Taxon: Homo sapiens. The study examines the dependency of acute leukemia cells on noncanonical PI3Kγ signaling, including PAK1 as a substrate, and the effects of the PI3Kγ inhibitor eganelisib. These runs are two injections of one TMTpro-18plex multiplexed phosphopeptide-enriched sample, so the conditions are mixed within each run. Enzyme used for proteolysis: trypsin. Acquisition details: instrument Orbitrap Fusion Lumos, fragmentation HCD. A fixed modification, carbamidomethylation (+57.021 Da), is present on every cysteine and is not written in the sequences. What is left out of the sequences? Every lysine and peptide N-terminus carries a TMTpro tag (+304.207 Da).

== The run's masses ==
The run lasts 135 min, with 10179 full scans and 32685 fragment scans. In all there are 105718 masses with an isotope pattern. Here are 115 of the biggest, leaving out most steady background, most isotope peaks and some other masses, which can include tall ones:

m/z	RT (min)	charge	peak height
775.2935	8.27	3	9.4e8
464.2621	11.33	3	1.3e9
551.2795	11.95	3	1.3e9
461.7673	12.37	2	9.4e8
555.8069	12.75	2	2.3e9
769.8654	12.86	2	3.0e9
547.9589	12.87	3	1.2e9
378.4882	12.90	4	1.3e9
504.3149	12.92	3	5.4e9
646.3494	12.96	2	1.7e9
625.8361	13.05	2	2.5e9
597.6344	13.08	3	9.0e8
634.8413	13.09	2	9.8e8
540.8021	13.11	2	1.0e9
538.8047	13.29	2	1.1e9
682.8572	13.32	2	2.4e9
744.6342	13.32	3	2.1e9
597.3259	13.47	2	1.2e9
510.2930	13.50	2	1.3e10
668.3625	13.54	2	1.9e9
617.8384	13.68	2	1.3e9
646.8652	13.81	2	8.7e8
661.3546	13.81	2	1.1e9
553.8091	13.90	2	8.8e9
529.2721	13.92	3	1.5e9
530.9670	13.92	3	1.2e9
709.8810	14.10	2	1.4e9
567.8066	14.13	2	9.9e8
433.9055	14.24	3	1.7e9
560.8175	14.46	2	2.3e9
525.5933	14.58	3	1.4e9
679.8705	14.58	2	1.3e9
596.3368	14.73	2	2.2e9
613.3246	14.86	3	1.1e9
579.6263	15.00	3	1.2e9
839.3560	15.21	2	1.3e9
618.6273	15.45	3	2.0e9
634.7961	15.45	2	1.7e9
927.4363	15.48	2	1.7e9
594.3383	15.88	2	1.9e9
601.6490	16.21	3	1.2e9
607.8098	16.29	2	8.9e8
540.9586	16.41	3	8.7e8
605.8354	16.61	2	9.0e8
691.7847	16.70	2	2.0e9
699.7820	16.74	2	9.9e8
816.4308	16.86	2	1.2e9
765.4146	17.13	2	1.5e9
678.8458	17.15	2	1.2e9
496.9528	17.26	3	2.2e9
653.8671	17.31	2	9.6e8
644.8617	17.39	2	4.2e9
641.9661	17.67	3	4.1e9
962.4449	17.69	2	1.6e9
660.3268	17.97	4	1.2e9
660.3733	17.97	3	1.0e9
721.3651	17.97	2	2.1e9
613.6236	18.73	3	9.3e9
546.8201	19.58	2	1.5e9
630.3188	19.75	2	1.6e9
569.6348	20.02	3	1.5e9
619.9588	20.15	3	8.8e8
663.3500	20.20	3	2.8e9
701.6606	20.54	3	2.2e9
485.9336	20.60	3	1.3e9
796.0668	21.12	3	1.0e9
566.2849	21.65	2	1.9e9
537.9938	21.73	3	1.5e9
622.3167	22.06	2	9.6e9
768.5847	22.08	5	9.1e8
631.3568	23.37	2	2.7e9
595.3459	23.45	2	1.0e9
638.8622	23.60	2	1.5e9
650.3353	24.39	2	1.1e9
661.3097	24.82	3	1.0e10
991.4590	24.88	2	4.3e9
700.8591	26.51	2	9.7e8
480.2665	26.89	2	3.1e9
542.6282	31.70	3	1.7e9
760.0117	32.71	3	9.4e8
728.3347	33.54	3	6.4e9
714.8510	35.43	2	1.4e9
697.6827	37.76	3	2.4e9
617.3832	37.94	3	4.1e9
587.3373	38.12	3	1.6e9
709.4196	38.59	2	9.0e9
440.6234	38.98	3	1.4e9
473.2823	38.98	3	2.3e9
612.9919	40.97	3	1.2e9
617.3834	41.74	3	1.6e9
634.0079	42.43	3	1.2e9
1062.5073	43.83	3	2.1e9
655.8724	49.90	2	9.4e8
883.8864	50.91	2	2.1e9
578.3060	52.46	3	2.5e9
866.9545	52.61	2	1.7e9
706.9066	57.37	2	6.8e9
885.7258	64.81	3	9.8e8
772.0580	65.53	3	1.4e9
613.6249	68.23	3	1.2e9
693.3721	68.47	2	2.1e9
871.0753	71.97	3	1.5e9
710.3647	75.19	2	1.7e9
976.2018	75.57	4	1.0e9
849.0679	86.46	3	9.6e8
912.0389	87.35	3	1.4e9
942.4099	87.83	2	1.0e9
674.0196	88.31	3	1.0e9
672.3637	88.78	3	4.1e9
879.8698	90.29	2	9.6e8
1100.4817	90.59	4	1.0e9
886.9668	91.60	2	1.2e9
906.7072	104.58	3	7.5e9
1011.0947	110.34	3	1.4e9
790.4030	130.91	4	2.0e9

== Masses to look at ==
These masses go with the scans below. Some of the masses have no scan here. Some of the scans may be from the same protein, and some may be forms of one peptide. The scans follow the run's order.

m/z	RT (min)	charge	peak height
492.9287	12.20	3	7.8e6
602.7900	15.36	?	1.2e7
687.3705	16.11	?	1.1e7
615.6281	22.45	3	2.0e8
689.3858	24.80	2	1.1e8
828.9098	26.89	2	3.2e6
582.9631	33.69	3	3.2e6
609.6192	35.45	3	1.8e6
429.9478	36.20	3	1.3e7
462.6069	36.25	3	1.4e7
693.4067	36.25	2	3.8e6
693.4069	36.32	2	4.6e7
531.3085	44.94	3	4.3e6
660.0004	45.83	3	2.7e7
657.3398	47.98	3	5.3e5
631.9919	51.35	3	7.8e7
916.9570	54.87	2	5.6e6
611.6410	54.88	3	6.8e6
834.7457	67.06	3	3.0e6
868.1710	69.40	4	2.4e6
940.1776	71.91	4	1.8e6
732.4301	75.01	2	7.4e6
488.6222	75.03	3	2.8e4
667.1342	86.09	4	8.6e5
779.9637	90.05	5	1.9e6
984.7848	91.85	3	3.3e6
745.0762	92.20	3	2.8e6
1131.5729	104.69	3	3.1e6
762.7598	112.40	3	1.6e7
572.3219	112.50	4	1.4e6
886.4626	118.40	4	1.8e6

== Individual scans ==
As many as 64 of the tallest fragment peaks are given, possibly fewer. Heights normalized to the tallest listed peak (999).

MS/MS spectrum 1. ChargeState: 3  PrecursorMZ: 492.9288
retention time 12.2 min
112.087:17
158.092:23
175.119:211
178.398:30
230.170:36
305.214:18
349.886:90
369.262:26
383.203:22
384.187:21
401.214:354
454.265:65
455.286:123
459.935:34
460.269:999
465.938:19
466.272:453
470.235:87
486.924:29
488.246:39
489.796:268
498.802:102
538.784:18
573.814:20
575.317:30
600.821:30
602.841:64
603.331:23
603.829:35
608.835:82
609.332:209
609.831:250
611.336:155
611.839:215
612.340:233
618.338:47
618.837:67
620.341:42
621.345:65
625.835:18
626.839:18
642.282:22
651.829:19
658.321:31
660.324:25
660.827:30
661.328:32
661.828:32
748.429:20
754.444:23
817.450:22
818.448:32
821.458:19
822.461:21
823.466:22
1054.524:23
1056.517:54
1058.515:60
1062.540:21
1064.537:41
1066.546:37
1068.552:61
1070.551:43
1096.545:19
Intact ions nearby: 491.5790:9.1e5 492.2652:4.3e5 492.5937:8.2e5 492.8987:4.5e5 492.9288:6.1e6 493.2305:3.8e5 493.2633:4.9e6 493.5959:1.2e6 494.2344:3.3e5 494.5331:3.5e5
Call: KGDS(+79.97)PER
Assignment confidence: 0.95
From: Isoform 3 of E3 SUMO-protein ligase ZNF451 (ZNF451, Q9Y4E5-4)
What each peak is: 112.087 imm(R-NH3) | 158.092 y1-NH3 | 175.119 y1 | 305.214 whole tag | 369.262 b1^2 | 383.203 y3-H2O | 384.187 y3-NH3 | 401.214 y3 | 455.286 b3^2 | 460.269 precursor-H3PO4^3 | 470.235 y4-H3PO4 | 486.924 precursor-H2O^3 | 489.796 b4-H3PO4^2 | 538.784 b4^2 | 602.841 b6-H3PO4^2 | 642.282 y6-H3PO4 | 651.829 b6^2

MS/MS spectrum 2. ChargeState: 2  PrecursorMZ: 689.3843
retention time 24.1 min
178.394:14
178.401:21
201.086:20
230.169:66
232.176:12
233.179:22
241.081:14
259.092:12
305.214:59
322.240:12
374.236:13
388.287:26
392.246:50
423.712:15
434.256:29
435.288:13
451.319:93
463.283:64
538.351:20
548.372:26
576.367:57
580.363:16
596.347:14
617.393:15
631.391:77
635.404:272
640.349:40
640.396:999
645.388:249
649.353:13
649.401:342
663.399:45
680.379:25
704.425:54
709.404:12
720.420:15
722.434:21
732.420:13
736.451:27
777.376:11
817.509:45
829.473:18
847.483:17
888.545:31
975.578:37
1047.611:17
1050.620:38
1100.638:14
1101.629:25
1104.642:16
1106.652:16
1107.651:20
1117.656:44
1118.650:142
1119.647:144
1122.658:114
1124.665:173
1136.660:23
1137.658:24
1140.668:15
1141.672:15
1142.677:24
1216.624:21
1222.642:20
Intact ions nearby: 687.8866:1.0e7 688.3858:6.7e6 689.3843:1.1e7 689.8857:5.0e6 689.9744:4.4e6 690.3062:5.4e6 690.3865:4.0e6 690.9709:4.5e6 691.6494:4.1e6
Call: SALS(+79.97)PSK
Assignment confidence: 0.98
From: E3 SUMO-protein ligase RanBP2 (RANBP2, P49792) (or a close relative)
What each peak is: 305.214 whole tag | 392.246 b1 | 435.288 a2 | 451.319 y1 | 463.283 b2 | 538.351 y2 | 548.372 a3 | 576.367 b3 | 617.393 y3-H2O | 635.404 y3 | 640.396 precursor-H3PO4^2 | 645.388 b4-H3PO4 | 680.379 precursor-H2O^2 | 704.425 y4-H3PO4 | 817.509 y5-H3PO4 | 829.473 b6-H3PO4 | 888.545 y6-H3PO4

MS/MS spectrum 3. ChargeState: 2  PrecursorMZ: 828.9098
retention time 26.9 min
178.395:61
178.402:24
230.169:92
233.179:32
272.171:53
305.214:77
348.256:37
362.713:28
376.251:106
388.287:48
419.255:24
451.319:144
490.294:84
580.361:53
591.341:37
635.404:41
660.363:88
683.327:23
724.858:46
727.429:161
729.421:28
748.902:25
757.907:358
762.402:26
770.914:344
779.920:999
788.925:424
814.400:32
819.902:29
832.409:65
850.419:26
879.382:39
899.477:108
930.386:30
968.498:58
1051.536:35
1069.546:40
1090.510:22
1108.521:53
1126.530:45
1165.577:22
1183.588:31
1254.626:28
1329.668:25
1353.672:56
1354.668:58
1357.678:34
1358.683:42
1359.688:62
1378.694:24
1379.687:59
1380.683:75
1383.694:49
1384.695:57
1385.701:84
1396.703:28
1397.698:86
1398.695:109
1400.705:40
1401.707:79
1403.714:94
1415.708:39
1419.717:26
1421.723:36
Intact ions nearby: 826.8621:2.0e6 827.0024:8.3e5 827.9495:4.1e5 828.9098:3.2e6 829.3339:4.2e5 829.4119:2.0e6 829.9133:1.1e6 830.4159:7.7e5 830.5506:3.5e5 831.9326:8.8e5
Call: ANTS(+79.97)GDFEK
Assignment confidence: 0.99
From: E3 SUMO-protein ligase RanBP2 (RANBP2, P49792) (or a close relative)
What each peak is: 305.214 whole tag | 348.256 a1 | 376.251 b1 | 451.319 y1 | 490.294 b2 | 580.361 y2 | 591.341 b3 | 660.363 b4-H3PO4 | 727.429 y3 | 779.920 precursor-H3PO4^2 | 819.902 precursor-H2O^2 | 832.409 b6-H3PO4 | 899.477 y5 | 930.386 b6 | 968.498 y6-H3PO4 | 1069.546 y7-H3PO4 | 1108.521 b8-H3PO4 | 1183.588 y8-H3PO4

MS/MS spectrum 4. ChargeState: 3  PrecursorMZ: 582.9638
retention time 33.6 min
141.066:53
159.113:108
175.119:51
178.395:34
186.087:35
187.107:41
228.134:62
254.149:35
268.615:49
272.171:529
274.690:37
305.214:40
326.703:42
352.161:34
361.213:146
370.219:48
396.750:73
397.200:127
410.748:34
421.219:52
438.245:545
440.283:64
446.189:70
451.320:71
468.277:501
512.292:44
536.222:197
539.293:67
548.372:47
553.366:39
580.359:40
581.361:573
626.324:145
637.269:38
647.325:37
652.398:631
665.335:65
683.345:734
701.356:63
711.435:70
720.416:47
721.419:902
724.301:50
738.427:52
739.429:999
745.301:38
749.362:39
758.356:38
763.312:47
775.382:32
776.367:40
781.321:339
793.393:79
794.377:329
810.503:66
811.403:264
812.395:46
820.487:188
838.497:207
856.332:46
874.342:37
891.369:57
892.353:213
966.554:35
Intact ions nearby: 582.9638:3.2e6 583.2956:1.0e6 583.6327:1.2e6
Call: YIASVQGSTPS(+79.97)PR
Assignment confidence: 0.99
From: E3 SUMO-protein ligase RanBP2 (RANBP2, P49792)
What each peak is: 159.113 int. SV-CO | 175.119 y1 | 186.087 int. QG | 187.107 int. SV | 228.134 int. VQ | 268.615 y4^2 | 272.171 y2 | 305.214 whole tag | 438.245 y4-H3PO4 | 440.283 a1 | 446.189 y8-H2O^2 | 468.277 b1 | 536.222 y4 | 539.293 y5-H3PO4 | 553.366 a2 | 581.361 b2 | 626.324 y6-H3PO4 | 637.269 y5 | 652.398 b3 | 683.345 y7-H3PO4 | 711.435 a4 | 721.419 b4-H2O | 724.301 y6 | 739.429 b4 | 763.312 y7-H2O | 781.321 y7 | 810.503 a5 | 811.403 y8-H3PO4 | 820.487 b5-H2O | 838.497 b5 | 891.369 y8-H2O | 892.353 y8-NH3 | 966.554 b6

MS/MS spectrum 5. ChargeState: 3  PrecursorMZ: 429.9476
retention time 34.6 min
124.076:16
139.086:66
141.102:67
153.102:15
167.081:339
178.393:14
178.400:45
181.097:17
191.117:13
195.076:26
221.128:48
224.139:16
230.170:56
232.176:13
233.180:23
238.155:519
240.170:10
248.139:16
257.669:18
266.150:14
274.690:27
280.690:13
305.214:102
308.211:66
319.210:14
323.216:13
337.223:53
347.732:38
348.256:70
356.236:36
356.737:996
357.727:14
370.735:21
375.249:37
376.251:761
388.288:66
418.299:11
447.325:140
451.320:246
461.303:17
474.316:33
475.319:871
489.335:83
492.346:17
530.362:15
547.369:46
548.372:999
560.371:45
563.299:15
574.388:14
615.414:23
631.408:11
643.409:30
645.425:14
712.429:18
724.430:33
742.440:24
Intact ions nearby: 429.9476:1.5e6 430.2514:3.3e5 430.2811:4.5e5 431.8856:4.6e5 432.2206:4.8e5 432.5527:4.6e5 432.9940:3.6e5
Call: AVVS(-18.01)PPK
Assignment confidence: 0.90
From: E3 SUMO-protein ligase RanBP2 (RANBP2, P49792) (or a close relative)
What each peak is: 139.086 int. S(-18.01)P-CO | 167.081 int. S(-18.01)P | 248.139 int. VS(-18.01)P-H2O | 266.150 int. VS(-18.01)P | 274.690 y2^2 | 305.214 whole tag | 323.216 y3^2 | 348.256 a1 | 357.727 y4^2 | 376.251 b1 | 447.325 a2 | 451.320 y1 | 475.319 b2 | 530.362 y2-H2O | 548.372 y2 | 574.388 b3 | 615.414 a4 | 643.409 b4 | 645.425 y3

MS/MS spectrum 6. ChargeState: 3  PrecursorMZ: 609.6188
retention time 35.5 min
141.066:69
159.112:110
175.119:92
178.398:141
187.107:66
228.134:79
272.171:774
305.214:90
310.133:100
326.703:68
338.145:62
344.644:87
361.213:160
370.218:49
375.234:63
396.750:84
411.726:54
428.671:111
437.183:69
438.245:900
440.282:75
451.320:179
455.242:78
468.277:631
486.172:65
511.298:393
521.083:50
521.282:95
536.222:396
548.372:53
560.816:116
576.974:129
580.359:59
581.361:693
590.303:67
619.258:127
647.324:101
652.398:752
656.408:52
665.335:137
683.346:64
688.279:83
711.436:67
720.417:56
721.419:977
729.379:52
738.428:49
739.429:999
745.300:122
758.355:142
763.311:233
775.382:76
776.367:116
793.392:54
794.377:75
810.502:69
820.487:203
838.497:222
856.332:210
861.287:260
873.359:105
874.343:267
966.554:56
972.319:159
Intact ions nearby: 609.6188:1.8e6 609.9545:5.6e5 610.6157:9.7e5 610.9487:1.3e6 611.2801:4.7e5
Against scan 4, the neutral mass is about 79.97 Da heavier. Recurring here: scan 4's b2, b3, b4, b5, b6, y1, y2 and y4. Moved by the same mass: scan 4's y7 to 861.287.
Call: YIASVQGST(+79.97)PS(+79.97)PR
Assignment confidence: 0.98
From: E3 SUMO-protein ligase RanBP2 (RANBP2, P49792)
What each peak is: 159.112 int. SV-CO | 175.119 y1 | 187.107 int. SV | 228.134 int. VQ | 272.171 y2 | 305.214 whole tag | 310.133 y5-H3PO4^2 | 438.245 y4-H3PO4 | 440.282 a1 | 468.277 b1 | 486.172 y8-H2O^2 | 536.222 y4 | 581.361 b2 | 619.258 y5-H3PO4 | 652.398 b3 | 711.436 a4 | 721.419 b4-H2O | 739.429 b4 | 763.311 y7-H3PO4 | 810.502 a5 | 820.487 b5-H2O | 838.497 b5 | 861.287 y7 | 966.554 b6 | 972.319 y8-NH3

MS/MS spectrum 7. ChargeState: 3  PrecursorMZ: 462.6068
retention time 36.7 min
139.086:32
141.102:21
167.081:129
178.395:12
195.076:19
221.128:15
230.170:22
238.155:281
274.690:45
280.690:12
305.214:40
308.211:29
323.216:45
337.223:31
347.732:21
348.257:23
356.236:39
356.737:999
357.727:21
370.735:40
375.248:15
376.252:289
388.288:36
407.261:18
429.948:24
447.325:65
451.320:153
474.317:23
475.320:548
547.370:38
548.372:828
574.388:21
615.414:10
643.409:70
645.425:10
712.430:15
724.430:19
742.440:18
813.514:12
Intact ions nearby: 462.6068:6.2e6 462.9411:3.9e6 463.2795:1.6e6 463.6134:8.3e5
Relative to scan 5, the neutral mass is about 97.98 Da heavier. The peaks in common include that scan's b1, b2, b3, y1, y2, y2^2, y3 and y3^2.
Call: AVVS(+79.97)PPK
Assignment confidence: 0.99
From: E3 SUMO-protein ligase RanBP2 (RANBP2, P49792) (or a close relative)
What each peak is: 274.690 y2^2 | 305.214 whole tag | 323.216 y3^2 | 348.257 a1 | 357.727 y4-H3PO4^2 | 376.252 b1 | 407.261 y5-H3PO4^2 | 429.948 precursor-H3PO4^3 | 447.325 a2 | 451.320 y1 | 475.320 b2 | 548.372 y2 | 574.388 b3 | 643.409 b4-H3PO4 | 645.425 y3 | 813.514 y5-H3PO4

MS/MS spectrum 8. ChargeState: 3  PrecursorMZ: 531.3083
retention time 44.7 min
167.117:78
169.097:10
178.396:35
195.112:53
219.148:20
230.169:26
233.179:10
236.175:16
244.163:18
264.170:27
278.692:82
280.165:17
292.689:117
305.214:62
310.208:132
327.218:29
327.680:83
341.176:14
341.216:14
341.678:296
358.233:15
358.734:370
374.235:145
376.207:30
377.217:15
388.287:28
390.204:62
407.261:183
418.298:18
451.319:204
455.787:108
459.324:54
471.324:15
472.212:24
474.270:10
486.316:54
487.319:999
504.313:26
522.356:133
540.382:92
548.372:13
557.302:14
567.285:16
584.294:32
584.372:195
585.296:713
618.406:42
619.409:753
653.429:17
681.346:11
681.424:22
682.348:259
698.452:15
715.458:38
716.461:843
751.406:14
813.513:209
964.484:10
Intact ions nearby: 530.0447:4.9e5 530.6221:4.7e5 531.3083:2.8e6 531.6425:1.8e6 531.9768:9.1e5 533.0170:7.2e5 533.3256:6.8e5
Call: S(+79.97)LPPPPPAK
Assignment confidence: 0.99
From: Membrane-associated tyrosine- and threonine-specific cdc2-inhibitory kinase (PKMYT1, Q99640)
What each peak is: 167.117 int. PP-CO | 169.097 int. PA | 195.112 int. PP | 305.214 whole tag | 310.208 y3^2 | 358.734 y4^2 | 407.261 y5^2 | 451.319 y1 | 455.787 y6^2 | 472.212 b1 | 487.319 b2-H3PO4 | 504.313 y7^2 | 522.356 y2 | 557.302 a2 | 567.285 b2-H2O | 584.372 b3-H3PO4 | 585.296 b2 | 619.409 y3 | 681.424 b4-H3PO4 | 682.348 b3 | 698.452 y4-H2O | 716.461 y4 | 813.513 y5

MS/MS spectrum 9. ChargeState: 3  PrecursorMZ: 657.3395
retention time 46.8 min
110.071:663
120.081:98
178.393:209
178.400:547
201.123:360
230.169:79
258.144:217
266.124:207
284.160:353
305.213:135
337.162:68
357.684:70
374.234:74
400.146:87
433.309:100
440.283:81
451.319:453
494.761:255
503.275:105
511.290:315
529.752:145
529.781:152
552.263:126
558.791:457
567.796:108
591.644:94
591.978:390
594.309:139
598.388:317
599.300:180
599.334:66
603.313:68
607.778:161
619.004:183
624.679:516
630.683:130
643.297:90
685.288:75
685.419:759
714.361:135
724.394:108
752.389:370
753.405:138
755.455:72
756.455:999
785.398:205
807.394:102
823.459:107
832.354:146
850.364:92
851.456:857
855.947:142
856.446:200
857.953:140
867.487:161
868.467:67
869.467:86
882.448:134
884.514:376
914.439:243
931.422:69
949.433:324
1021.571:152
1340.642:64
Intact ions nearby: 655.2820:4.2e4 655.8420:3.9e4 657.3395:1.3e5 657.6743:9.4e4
Call: S(+79.97)GSSFVHQASFK
Assignment confidence: 0.85
Could also be: SGS(+79.97)SFVHQASFK (confidence 0.10)
The fragments leave the site open.
From: E3 SUMO-protein ligase RanBP2 (RANBP2, P49792)
What each peak is for the first candidate: 110.071 imm(H) | 120.081 imm(F) | 266.124 int. HQ | 305.213 whole tag | 337.162 int. HQA | 433.309 y1-H2O | 451.319 y1 | 494.761 b7-H3PO4^2 | 511.290 y6^2 | 558.791 b8-H3PO4^2 | 594.309 b9-H3PO4^2 | 598.388 y2 | 607.778 b8^2 | 624.679 precursor-H3PO4^3 | 643.297 b9^2 | 685.288 b4-H2O | 685.419 y3 | 752.389 b5-H3PO4 | 756.455 y4 | 832.354 b5-H2O | 850.364 b5 | 851.456 b6-H3PO4 | 867.487 y5-NH3 | 884.514 y5 | 931.422 b6-H2O | 949.433 b6 | 1021.571 y6

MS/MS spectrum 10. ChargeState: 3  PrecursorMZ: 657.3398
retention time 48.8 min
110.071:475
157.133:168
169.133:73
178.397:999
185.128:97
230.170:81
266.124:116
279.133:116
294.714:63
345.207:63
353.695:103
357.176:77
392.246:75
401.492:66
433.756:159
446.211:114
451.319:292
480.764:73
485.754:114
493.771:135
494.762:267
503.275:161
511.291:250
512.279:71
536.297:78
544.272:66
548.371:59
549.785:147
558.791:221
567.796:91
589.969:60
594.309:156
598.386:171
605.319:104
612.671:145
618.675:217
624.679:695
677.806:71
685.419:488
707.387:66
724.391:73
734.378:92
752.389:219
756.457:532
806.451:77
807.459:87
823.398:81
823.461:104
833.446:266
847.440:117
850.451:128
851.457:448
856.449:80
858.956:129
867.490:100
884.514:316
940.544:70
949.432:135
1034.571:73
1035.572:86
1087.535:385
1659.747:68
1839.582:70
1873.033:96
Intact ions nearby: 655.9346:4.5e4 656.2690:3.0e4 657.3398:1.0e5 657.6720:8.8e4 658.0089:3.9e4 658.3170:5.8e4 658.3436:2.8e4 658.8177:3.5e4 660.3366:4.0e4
Same precursor as scan 9, but 2 min later. A modification may sit on another residue here, which would move the fragments between the two sites. Recurring here: that scan's b6, y1, y2, y3, y4, y5 and y6^2.
Call: SGSS(+79.97)FVHQASFK
Assignment confidence: 0.95
From: E3 SUMO-protein ligase RanBP2 (RANBP2, P49792)
What each peak is: 110.071 imm(H) | 266.124 int. HQ | 392.246 b1 | 433.756 y5-H2O^2 | 451.319 y1 | 494.762 b7-H3PO4^2 | 511.291 y6^2 | 536.297 b3 | 558.791 b8-H3PO4^2 | 594.309 b9-H3PO4^2 | 598.386 y2 | 605.319 b4-H3PO4 | 624.679 precursor-H3PO4^3 | 677.806 b10-H2O^2 | 685.419 y3 | 752.389 b5-H3PO4 | 756.457 y4 | 851.457 b6-H3PO4 | 867.490 y5-NH3 | 884.514 y5 | 949.432 b6

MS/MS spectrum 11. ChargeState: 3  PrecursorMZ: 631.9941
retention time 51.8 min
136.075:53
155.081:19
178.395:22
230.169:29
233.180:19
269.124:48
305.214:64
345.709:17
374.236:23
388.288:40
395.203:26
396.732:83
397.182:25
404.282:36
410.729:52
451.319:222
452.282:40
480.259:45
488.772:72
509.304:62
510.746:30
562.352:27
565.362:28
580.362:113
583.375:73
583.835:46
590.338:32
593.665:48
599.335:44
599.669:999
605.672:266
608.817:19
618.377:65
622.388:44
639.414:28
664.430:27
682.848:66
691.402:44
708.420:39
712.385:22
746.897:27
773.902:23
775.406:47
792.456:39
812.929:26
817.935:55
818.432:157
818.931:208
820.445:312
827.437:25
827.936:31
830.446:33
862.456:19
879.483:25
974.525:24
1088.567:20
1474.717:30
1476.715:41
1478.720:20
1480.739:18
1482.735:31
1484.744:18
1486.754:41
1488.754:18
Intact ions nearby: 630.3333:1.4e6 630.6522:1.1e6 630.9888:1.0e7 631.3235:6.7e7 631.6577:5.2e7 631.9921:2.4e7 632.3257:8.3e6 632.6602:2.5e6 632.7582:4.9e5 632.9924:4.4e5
Call: FGIS(+79.97)EPGNQEK
Assignment confidence: 0.99
From: E3 SUMO-protein ligase RanBP2 (RANBP2, P49792) (or a close relative)
What each peak is: 269.124 int. PGN | 305.214 whole tag | 345.709 y3-H2O^2 | 397.182 int. PGNQ | 451.319 y1 | 452.282 b1 | 480.259 y6-NH3^2 | 488.772 y6^2 | 509.304 b2 | 562.352 y2-H2O | 580.362 y2 | 599.335 precursor-H3PO4^3 | 622.388 b3 | 691.402 b4-H3PO4 | 708.420 y3 | 820.445 b5-H3PO4 | 862.456 y5-NH3 | 879.483 y5 | 974.525 b7-H3PO4 | 1088.567 b8-H3PO4

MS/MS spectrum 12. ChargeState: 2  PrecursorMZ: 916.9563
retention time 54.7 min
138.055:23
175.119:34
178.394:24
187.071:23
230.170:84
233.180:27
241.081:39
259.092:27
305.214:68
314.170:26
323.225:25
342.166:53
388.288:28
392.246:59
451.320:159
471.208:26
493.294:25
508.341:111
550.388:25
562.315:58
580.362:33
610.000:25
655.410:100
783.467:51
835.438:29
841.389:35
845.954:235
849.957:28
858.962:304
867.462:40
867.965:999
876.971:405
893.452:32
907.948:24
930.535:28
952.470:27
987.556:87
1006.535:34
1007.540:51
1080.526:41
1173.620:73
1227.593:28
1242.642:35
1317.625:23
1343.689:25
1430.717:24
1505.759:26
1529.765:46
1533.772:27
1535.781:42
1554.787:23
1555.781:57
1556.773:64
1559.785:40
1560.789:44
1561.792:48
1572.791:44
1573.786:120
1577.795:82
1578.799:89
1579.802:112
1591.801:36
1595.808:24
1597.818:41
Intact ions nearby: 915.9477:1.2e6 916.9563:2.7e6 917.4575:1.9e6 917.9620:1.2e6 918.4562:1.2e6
Call: STS(+79.97)GEGFQFGK
Assignment confidence: 0.99
From: E3 SUMO-protein ligase RanBP2 (RANBP2, P49792) (or a close relative)
What each peak is: 187.071 int. GE | 305.214 whole tag | 392.246 b1 | 451.320 y1 | 493.294 b2 | 508.341 y2 | 562.315 b3-H3PO4 | 655.410 y3 | 783.467 y4 | 867.965 precursor-H3PO4^2 | 907.948 precursor-H2O^2 | 930.535 y5 | 952.470 b7-H3PO4 | 987.556 y6 | 1080.526 b8-H3PO4 | 1173.620 y8 | 1227.593 b9-H3PO4 | 1242.642 y9-H3PO4 | 1343.689 y10-H3PO4

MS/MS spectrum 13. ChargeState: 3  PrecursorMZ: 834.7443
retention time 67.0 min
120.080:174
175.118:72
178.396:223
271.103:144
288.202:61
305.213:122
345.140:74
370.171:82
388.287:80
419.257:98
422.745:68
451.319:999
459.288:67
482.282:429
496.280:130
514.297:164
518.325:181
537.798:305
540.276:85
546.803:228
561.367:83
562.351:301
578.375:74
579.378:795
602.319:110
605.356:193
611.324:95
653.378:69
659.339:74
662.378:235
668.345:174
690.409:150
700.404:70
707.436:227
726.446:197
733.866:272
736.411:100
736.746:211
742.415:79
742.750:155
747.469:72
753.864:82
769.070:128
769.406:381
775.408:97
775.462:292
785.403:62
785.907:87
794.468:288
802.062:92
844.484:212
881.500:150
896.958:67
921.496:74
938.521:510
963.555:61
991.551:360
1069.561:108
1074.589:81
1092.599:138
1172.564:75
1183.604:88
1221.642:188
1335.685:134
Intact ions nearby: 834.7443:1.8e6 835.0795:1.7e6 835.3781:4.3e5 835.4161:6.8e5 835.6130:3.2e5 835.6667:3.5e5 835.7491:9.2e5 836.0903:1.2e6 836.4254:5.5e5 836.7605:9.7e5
Call: NVSGIS(+79.97)FTENMGSSQQK
Assignment confidence: 0.99
From: E3 SUMO-protein ligase RanBP2 (RANBP2, P49792)
What each peak is: 120.080 imm(F) | 305.213 whole tag | 345.140 int. TEN | 419.257 b1 | 451.319 y1 | 518.325 b2 | 561.367 y2-H2O | 562.351 y2-NH3 | 579.378 y2 | 605.356 b3 | 662.378 b4 | 690.409 y3-NH3 | 707.436 y3 | 747.469 a5 | 775.462 b5 | 794.468 y4 | 844.484 b6-H3PO4 | 881.500 y5 | 921.496 y6-NH3 | 938.521 y6 | 991.551 b7-H3PO4 | 1069.561 y7 | 1092.599 b8-H3PO4 | 1172.564 b8-H2O | 1183.604 y8 | 1221.642 b9-H3PO4 | 1335.685 b10-H3PO4

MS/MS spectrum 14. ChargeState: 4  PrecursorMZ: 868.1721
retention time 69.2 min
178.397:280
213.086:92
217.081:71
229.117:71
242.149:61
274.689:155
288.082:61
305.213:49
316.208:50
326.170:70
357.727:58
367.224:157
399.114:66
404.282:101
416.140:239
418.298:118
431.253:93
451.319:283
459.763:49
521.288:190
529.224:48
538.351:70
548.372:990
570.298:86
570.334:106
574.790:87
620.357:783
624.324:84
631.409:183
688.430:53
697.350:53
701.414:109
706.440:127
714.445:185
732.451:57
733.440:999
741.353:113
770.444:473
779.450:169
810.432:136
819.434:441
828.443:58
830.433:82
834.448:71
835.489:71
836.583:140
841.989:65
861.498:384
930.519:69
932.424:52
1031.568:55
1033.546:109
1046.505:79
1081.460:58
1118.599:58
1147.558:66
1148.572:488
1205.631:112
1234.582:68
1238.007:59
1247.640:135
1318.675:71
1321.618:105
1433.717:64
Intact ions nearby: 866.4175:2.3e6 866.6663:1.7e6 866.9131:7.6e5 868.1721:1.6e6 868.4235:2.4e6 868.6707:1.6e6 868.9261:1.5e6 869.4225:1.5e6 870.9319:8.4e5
Call: TDVIQGDDVADATSEVEVSSTSETT(+79.97)PK
Assignment confidence: 0.99
From: E3 SUMO-protein ligase RanBP2 (RANBP2, P49792)
What each peak is: 217.081 int. SE | 229.117 int. EV | 242.149 int. IQ | 274.689 y2^2 | 288.082 int. GDD | 305.213 whole tag | 316.208 y3-H3PO4^2 | 416.140 int. QGDD | 431.253 y5-H3PO4^2 | 451.319 y1 | 521.288 b2 | 548.372 y2 | 620.357 b3 | 631.409 y3-H3PO4 | 732.451 y4-H3PO4 | 733.440 b4 | 830.433 y4 | 861.498 b5 | 1033.546 b7 | 1046.505 y6 | 1147.558 y7 | 1148.572 b8 | 1234.582 y8 | 1247.640 b9 | 1318.675 b10 | 1321.618 y9 | 1433.717 b11

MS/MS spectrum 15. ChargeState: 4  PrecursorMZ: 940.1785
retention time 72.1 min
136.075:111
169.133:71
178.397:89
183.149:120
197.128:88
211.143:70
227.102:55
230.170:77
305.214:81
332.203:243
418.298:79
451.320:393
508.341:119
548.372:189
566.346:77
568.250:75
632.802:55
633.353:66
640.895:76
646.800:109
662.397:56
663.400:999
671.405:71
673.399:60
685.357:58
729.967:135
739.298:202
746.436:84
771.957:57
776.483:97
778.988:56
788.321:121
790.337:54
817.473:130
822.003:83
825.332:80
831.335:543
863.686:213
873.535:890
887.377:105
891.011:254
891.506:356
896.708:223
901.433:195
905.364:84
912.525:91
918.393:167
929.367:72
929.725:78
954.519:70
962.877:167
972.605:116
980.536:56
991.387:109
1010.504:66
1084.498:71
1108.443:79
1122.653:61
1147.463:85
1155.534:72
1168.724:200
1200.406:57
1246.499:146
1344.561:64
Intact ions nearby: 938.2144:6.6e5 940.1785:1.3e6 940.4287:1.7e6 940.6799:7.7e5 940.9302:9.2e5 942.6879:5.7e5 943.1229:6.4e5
Call: NHETDGGS(+79.97)AHGDDDDDGPHFEPVVPLPDK
Assignment confidence: 0.95
From: E3 SUMO-protein ligase RanBP2 (RANBP2, P49792)
What each peak is: 169.133 int. PV-CO | 183.149 int. PL-CO | 197.128 int. PV | 211.143 int. PL | 227.102 int. EP | 305.214 whole tag | 332.203 y3^2 | 451.320 y1 | 566.346 y2 | 646.800 b10-H3PO4^2 | 663.400 y3 | 685.357 b3 | 771.957 b19^3 | 776.483 y4 | 790.337 b13-H3PO4^2 | 873.535 y5 | 901.433 b5 | 905.364 b15-H3PO4^2 | 929.367 b23^3 | 962.877 b16-H3PO4^2 | 972.605 y6 | 991.387 b17-H3PO4^2 | 1084.498 b8-H3PO4 | 1108.443 b19-H3PO4^2 | 1155.534 b9-H3PO4 | 1168.724 y8 | 1246.499 b21-H3PO4^2 | 1344.561 b23-H3PO4^2

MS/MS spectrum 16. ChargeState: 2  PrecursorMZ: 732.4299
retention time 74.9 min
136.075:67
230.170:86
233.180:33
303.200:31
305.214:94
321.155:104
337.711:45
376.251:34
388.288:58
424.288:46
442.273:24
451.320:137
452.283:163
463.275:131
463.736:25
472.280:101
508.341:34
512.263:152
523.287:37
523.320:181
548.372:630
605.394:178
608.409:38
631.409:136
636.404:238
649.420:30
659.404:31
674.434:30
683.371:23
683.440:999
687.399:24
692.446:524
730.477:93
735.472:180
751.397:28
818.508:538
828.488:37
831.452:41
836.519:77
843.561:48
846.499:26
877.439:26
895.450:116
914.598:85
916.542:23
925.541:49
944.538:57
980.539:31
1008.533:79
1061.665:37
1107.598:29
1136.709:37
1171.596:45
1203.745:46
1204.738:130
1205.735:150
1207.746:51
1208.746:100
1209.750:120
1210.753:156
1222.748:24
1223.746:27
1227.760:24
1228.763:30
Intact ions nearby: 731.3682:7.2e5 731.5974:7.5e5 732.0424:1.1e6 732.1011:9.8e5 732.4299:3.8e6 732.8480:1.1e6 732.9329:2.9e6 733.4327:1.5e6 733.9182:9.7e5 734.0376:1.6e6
Call: FALVT(+79.97)PK
Assignment confidence: 0.99
From: E3 SUMO-protein ligase RanBP2 (RANBP2, P49792)
What each peak is: 305.214 whole tag | 424.288 a1 | 451.320 y1 | 452.283 b1 | 523.320 b2 | 548.372 y2 | 608.409 a3 | 631.409 y3-H3PO4 | 636.404 b3 | 683.440 precursor-H3PO4^2 | 730.477 y4-H3PO4 | 735.472 b4 | 818.508 b5-H3PO4 | 843.561 y5-H3PO4 | 914.598 y6-H3PO4

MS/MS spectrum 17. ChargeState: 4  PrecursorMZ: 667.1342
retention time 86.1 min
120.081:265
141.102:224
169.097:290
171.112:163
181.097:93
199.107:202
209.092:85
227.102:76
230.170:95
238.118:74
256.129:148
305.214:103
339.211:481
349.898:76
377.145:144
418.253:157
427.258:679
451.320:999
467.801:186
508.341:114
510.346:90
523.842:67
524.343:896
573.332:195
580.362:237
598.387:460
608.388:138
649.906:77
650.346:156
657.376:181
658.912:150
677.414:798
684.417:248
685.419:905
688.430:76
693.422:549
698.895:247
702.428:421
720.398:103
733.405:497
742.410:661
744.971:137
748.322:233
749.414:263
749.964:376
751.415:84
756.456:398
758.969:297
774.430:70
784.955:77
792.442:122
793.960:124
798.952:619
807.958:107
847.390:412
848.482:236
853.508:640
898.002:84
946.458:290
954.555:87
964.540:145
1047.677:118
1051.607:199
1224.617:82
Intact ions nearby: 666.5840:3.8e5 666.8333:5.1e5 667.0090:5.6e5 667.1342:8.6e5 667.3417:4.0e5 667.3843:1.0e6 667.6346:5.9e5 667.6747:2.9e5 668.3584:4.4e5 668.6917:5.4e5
Call: KQS(+79.97)LPATSIPTPASFK
Assignment confidence: 0.99
From: E3 SUMO-protein ligase RanBP2 (RANBP2, P49792)
What each peak is: 120.081 imm(F) | 141.102 int. PA-CO | 169.097 int. PA | 171.112 int. PT-CO | 181.097 int. PT-H2O | 199.107 int. PT | 238.118 int. PAS-H2O | 256.129 int. PAS | 305.214 whole tag | 418.253 y5-H2O^2 | 427.258 y5^2 | 451.320 y1 | 467.801 b3-H3PO4^2 | 524.343 b4-H3PO4^2 | 573.332 b4^2 | 598.387 y2 | 608.388 b6-H3PO4^2 | 657.376 b6^2 | 658.912 b7-H3PO4^2 | 685.419 y3 | 698.895 b7-H2O^2 | 702.428 b8-H3PO4^2 | 742.410 b8-H2O^2 | 751.415 b8^2 | 756.456 y4 | 758.969 b9-H3PO4^2 | 798.952 b9-H2O^2 | 807.958 b9^2 | 853.508 y5 | 898.002 b11-H2O^2 | 954.555 y6 | 1047.677 b4-H3PO4 | 1051.607 y7

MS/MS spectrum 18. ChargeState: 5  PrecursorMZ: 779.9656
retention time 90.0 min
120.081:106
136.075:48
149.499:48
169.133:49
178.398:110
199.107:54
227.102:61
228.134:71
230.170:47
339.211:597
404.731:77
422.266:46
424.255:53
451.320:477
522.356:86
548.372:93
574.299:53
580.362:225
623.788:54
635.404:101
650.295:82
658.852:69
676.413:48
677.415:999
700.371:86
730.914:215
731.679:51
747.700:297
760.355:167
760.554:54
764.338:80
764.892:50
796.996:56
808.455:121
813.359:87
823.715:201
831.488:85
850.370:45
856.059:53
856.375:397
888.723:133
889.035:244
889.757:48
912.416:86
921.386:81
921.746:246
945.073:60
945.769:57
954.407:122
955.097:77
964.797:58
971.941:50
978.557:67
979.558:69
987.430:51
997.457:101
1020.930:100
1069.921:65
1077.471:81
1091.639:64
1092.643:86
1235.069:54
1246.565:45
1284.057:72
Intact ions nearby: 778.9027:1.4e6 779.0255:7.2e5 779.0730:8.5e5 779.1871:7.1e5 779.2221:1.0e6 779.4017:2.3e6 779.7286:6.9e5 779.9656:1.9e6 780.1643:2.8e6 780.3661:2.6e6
Call: DDDAYKT(+79.97)EDS(+79.97)DDIHFEPVVQMPEK
Assignment confidence: 0.98
From: E3 SUMO-protein ligase RanBP2 (RANBP2, P49792) (or a close relative)
What each peak is: 120.081 imm(F) | 136.075 imm(Y) | 199.107 int. EP-CO | 227.102 int. EP | 228.134 int. VQ | 339.211 y3^2 | 404.731 y4^2 | 424.255 int. PVVQ | 451.320 y1 | 580.362 y2 | 650.295 b3 | 658.852 b6^2 | 677.415 y3 | 700.371 b7-H3PO4^2 | 764.892 b8-H3PO4^2 | 796.996 b14^3 | 808.455 y4 | 889.035 b16^3 | 921.386 b17^3 | 954.407 b18^3 | 987.430 b19^3 | 1020.930 b12-H3PO4^2 | 1069.921 b12^2 | 1077.471 b13-H3PO4^2 | 1284.057 b16-H3PO4^2

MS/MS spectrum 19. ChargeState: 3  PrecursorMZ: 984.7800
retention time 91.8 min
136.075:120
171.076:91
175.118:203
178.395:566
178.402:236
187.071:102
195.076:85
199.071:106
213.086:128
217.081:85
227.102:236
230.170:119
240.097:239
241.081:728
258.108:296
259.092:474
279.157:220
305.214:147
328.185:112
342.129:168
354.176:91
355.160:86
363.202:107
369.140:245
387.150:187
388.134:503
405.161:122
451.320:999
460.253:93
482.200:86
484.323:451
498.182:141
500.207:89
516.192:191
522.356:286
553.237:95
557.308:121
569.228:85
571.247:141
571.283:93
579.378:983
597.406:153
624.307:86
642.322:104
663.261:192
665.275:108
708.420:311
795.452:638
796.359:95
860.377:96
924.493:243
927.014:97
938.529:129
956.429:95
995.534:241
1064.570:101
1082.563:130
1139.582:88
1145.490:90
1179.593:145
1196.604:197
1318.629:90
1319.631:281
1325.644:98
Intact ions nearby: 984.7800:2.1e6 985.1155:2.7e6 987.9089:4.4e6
Call: not identified

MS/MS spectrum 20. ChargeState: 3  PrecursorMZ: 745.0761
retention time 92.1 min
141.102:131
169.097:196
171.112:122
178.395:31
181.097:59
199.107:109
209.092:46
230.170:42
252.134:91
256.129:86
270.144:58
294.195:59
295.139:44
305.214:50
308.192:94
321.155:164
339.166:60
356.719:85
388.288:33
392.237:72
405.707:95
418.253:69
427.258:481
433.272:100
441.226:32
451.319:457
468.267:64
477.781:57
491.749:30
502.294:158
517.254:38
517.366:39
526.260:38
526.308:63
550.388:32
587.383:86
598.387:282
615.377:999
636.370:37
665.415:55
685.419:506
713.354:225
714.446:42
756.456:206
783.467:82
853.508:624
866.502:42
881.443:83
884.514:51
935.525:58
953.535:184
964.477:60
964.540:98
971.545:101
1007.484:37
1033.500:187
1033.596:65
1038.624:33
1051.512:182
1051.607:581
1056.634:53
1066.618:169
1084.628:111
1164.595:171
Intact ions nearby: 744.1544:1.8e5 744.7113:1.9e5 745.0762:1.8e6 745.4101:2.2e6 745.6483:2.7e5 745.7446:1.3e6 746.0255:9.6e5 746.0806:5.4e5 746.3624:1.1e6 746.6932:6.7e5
Relative to scan 17, the neutral mass is about 432.30 Da lighter. The peaks in common include scan 17's y1, y2, y3, y4, y5, y5^2 and y7.
Call: QS(+79.97)LPATSIPTPASFK
Assignment confidence: 0.99
From: E3 SUMO-protein ligase RanBP2 (RANBP2, P49792)
What each peak is: 141.102 int. PA-CO | 169.097 int. PA | 171.112 int. PT-CO | 181.097 int. PT-H2O | 199.107 int. PT | 252.134 int. PAT-H2O | 256.129 int. PAS | 270.144 int. PAT | 305.214 whole tag | 418.253 y5-H2O^2 | 427.258 y5^2 | 433.272 b1 | 451.319 y1 | 477.781 y6^2 | 502.294 b2-H3PO4 | 526.308 y7^2 | 598.387 y2 | 615.377 b3-H3PO4 | 685.419 y3 | 713.354 b3 | 756.456 y4 | 783.467 b5-H3PO4 | 853.508 y5 | 881.443 b5 | 884.514 b6-H3PO4 | 964.477 b6-H2O | 971.545 b7-H3PO4 | 1033.596 y7-H2O | 1051.512 b7-H2O | 1051.607 y7 | 1084.628 b8-H3PO4 | 1164.595 b8-H2O

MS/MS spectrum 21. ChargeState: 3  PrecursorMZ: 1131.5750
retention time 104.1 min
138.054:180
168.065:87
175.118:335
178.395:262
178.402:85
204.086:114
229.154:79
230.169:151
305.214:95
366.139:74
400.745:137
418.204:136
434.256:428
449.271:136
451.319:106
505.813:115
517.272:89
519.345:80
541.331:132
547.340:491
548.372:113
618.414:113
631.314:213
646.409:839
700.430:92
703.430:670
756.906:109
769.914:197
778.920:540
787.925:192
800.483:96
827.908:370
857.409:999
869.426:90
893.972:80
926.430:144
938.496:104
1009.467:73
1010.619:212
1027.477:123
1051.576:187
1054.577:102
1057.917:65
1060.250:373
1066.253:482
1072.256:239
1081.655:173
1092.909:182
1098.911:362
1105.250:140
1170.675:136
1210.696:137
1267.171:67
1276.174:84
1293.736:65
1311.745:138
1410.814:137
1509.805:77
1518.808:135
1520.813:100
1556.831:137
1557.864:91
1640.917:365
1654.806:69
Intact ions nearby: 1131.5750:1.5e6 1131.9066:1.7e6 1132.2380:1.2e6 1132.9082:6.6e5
Call: ELVGPPLAETVFT(+79.97)PKTS(+79.97)PENVQDR
Assignment confidence: 0.98
From: E3 SUMO-protein ligase RanBP2 (RANBP2, P49792)
What each peak is: 175.118 y1 | 305.214 whole tag | 418.204 y3 | 434.256 b1 | 517.272 y4 | 519.345 a2 | 547.340 b2 | 618.414 a3 | 631.314 y5 | 646.409 b3 | 703.430 b4 | 778.920 y11-H3PO4^2 | 800.483 b5 | 827.908 y11^2 | 857.409 y7 | 869.426 y12-H3PO4^2 | 926.430 y8-H3PO4 | 1010.619 b7 | 1027.477 y9-H3PO4 | 1081.655 b8 | 1098.911 precursor-H3PO4^3 | 1210.696 b9 | 1293.736 b10-H2O | 1311.745 b10 | 1410.814 b11 | 1556.831 y11-H3PO4 | 1640.917 b13-H3PO4 | 1654.806 y11

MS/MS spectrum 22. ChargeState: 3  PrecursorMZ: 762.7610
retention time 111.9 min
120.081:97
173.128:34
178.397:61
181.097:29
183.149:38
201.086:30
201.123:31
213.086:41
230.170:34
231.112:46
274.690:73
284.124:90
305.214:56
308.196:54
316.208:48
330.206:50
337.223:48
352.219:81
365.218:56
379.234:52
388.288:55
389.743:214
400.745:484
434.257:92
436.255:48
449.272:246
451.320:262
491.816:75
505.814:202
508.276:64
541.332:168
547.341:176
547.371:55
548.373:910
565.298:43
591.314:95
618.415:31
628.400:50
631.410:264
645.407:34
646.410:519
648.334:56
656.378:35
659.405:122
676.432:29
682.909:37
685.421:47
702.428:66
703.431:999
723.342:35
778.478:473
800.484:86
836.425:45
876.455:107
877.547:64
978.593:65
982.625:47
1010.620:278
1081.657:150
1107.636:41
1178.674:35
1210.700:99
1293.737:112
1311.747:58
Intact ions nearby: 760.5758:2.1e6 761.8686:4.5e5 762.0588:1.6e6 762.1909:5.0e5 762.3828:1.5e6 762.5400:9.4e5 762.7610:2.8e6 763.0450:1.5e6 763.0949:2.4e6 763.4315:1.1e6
Against scan 21, this peptide measures about 1106.44 Da lighter. Recurring here: that scan's b2, b3, b4, b5, b7, b8, b9 and b10. Shifted by that mass, divided by the ion's charge: that scan's y11 to 548.373 (y2 here), y11^2 to 274.690 (y2^2 here).
Call: ELVGPPLAETVFT(+79.97)PK
Assignment confidence: 0.99
From: E3 SUMO-protein ligase RanBP2 (RANBP2, P49792)
What each peak is: 120.081 imm(F) | 173.128 int. TV-CO | 201.086 int. AE | 201.123 int. TV | 274.690 y2^2 | 305.214 whole tag | 308.196 int. PPL | 316.208 y3-H3PO4^2 | 365.218 int. GPPL | 379.234 int. PPLA | 389.743 y4-H3PO4^2 | 434.257 b1 | 451.320 y1 | 508.276 int. PPLAE | 547.341 b2 | 548.373 y2 | 618.415 a3 | 628.400 b3-H2O | 631.410 y3-H3PO4 | 646.410 b3 | 685.421 b4-H2O | 703.431 b4 | 778.478 y4-H3PO4 | 800.484 b5 | 876.455 y4 | 877.547 y5-H3PO4 | 978.593 y6-H3PO4 | 982.625 a7 | 1010.620 b7 | 1081.657 b8 | 1107.636 y7-H3PO4 | 1178.674 y8-H3PO4 | 1210.700 b9 | 1293.737 b10-H2O | 1311.747 b10

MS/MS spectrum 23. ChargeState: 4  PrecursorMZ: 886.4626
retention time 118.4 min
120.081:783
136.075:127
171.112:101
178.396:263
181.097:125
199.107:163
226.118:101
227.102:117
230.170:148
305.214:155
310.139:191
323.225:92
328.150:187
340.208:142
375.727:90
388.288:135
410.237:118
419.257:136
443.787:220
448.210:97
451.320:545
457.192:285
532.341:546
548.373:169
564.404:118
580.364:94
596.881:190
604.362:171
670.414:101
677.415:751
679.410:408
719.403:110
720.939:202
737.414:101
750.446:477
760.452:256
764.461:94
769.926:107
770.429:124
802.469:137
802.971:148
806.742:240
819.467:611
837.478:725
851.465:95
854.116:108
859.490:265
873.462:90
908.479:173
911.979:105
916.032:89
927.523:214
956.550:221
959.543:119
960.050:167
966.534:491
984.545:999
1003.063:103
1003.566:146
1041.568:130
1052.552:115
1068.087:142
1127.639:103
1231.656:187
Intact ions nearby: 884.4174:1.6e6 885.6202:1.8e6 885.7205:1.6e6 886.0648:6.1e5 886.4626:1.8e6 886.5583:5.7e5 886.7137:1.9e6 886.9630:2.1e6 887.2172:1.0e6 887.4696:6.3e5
Call: NLFASFPTEESSINYTFKT(+79.97)PEK
Assignment confidence: 0.99
From: E3 SUMO-protein ligase RanBP2 (RANBP2, P49792)
What each peak is: 120.081 imm(F) | 136.075 imm(Y) | 171.112 int. PT-CO | 181.097 int. PT-H2O | 199.107 int. PT | 227.102 int. PE | 305.214 whole tag | 310.139 int. PTE-H2O | 328.150 int. PTE | 419.257 b1 | 451.320 y1 | 457.192 int. PTEE | 532.341 b2 | 580.364 y2 | 596.881 y5-H3PO4^2 | 670.414 y6-H3PO4^2 | 677.415 y3 | 679.410 b3 | 719.403 y6^2 | 720.939 y7-H3PO4^2 | 750.446 b4 | 760.452 y4-H3PO4 | 769.926 y7^2 | 770.429 y7^2 M+1 | 802.469 y8-H3PO4^2 | 802.971 y8-H3PO4^2 M+1 | 819.467 b5-H2O | 837.478 b5 | 851.465 y8^2 | 859.490 y9-H3PO4^2 | 908.479 y9^2 | 916.032 y10-H3PO4^2 | 956.550 a6 | 959.543 y11-H3PO4^2 | 960.050 y11-H3PO4^2 M+1 | 966.534 b6-H2O | 984.545 b6 | 1003.063 y12-H3PO4^2 | 1003.566 y12-H3PO4^2 M+1

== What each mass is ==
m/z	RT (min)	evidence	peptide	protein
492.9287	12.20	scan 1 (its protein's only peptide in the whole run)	KGDS(+79.97)PER	ZNF451 (rests on one peptide)
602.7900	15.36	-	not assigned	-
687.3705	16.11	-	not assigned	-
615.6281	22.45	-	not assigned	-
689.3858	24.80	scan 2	SALS(+79.97)PSK	RANBP2 (or a close relative)
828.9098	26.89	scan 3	ANTS(+79.97)GDFEK	RANBP2 (or a close relative)
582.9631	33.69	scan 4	YIASVQGSTPS(+79.97)PR	RANBP2
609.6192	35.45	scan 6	YIASVQGST(+79.97)PS(+79.97)PR	RANBP2
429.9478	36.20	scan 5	AVVS(-18.01)PPK	RANBP2 (or a close relative)
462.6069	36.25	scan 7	AVVS(+79.97)PPK	RANBP2 (or a close relative)
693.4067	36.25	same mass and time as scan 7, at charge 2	AVVS(+79.97)PPK	RANBP2 (or a close relative)
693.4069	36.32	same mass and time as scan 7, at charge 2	AVVS(+79.97)PPK	RANBP2 (or a close relative)
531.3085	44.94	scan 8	S(+79.97)LPPPPPAK	PKMYT1
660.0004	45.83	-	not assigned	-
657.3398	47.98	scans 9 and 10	SGSS(+79.97)FVHQASFK	RANBP2
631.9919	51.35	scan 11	FGIS(+79.97)EPGNQEK	RANBP2 (or a close relative)
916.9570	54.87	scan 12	STS(+79.97)GEGFQFGK	RANBP2 (or a close relative)
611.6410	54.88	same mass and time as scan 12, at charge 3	STS(+79.97)GEGFQFGK	RANBP2 (or a close relative)
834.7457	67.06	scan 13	NVSGIS(+79.97)FTENMGSSQQK	RANBP2
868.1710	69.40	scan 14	TDVIQGDDVADATSEVEVSSTSETT(+79.97)PK	RANBP2
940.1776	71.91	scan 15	NHETDGGS(+79.97)AHGDDDDDGPHFEPVVPLPDK	RANBP2
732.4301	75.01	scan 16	FALVT(+79.97)PK	RANBP2
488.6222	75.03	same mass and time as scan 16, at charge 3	FALVT(+79.97)PK	RANBP2
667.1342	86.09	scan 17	KQS(+79.97)LPATSIPTPASFK	RANBP2
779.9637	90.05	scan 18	DDDAYKT(+79.97)EDS(+79.97)DDIHFEPVVQMPEK	RANBP2 (or a close relative)
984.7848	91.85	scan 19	not assigned	-
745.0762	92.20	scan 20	QS(+79.97)LPATSIPTPASFK	RANBP2
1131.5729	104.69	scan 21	ELVGPPLAETVFT(+79.97)PKTS(+79.97)PENVQDR	RANBP2
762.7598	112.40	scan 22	ELVGPPLAETVFT(+79.97)PK	RANBP2
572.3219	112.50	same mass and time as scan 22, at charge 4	ELVGPPLAETVFT(+79.97)PK	RANBP2
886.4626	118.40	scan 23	NLFASFPTEESSINYTFKT(+79.97)PEK	RANBP2

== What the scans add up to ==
- Scans 2, 3, 4, 5, 6, 7, 9, 10, 11, 12, 13, 14, 15, 16, 17, 18, 20, 21, 22 and 23: 17 peptides of E3 SUMO-protein ligase RanBP2 (RANBP2, P49792). These scans cover residues 11-23, 1105-1121, 1153-1181, 1384-1414, 1447-1458, 1507-1522, 1900-1910, 1953-1963, 1990-2022, 2273-2279, 2480-2513 and 2595-2616 of its 3224 residues. 6 of the peptides could also come from a close relative.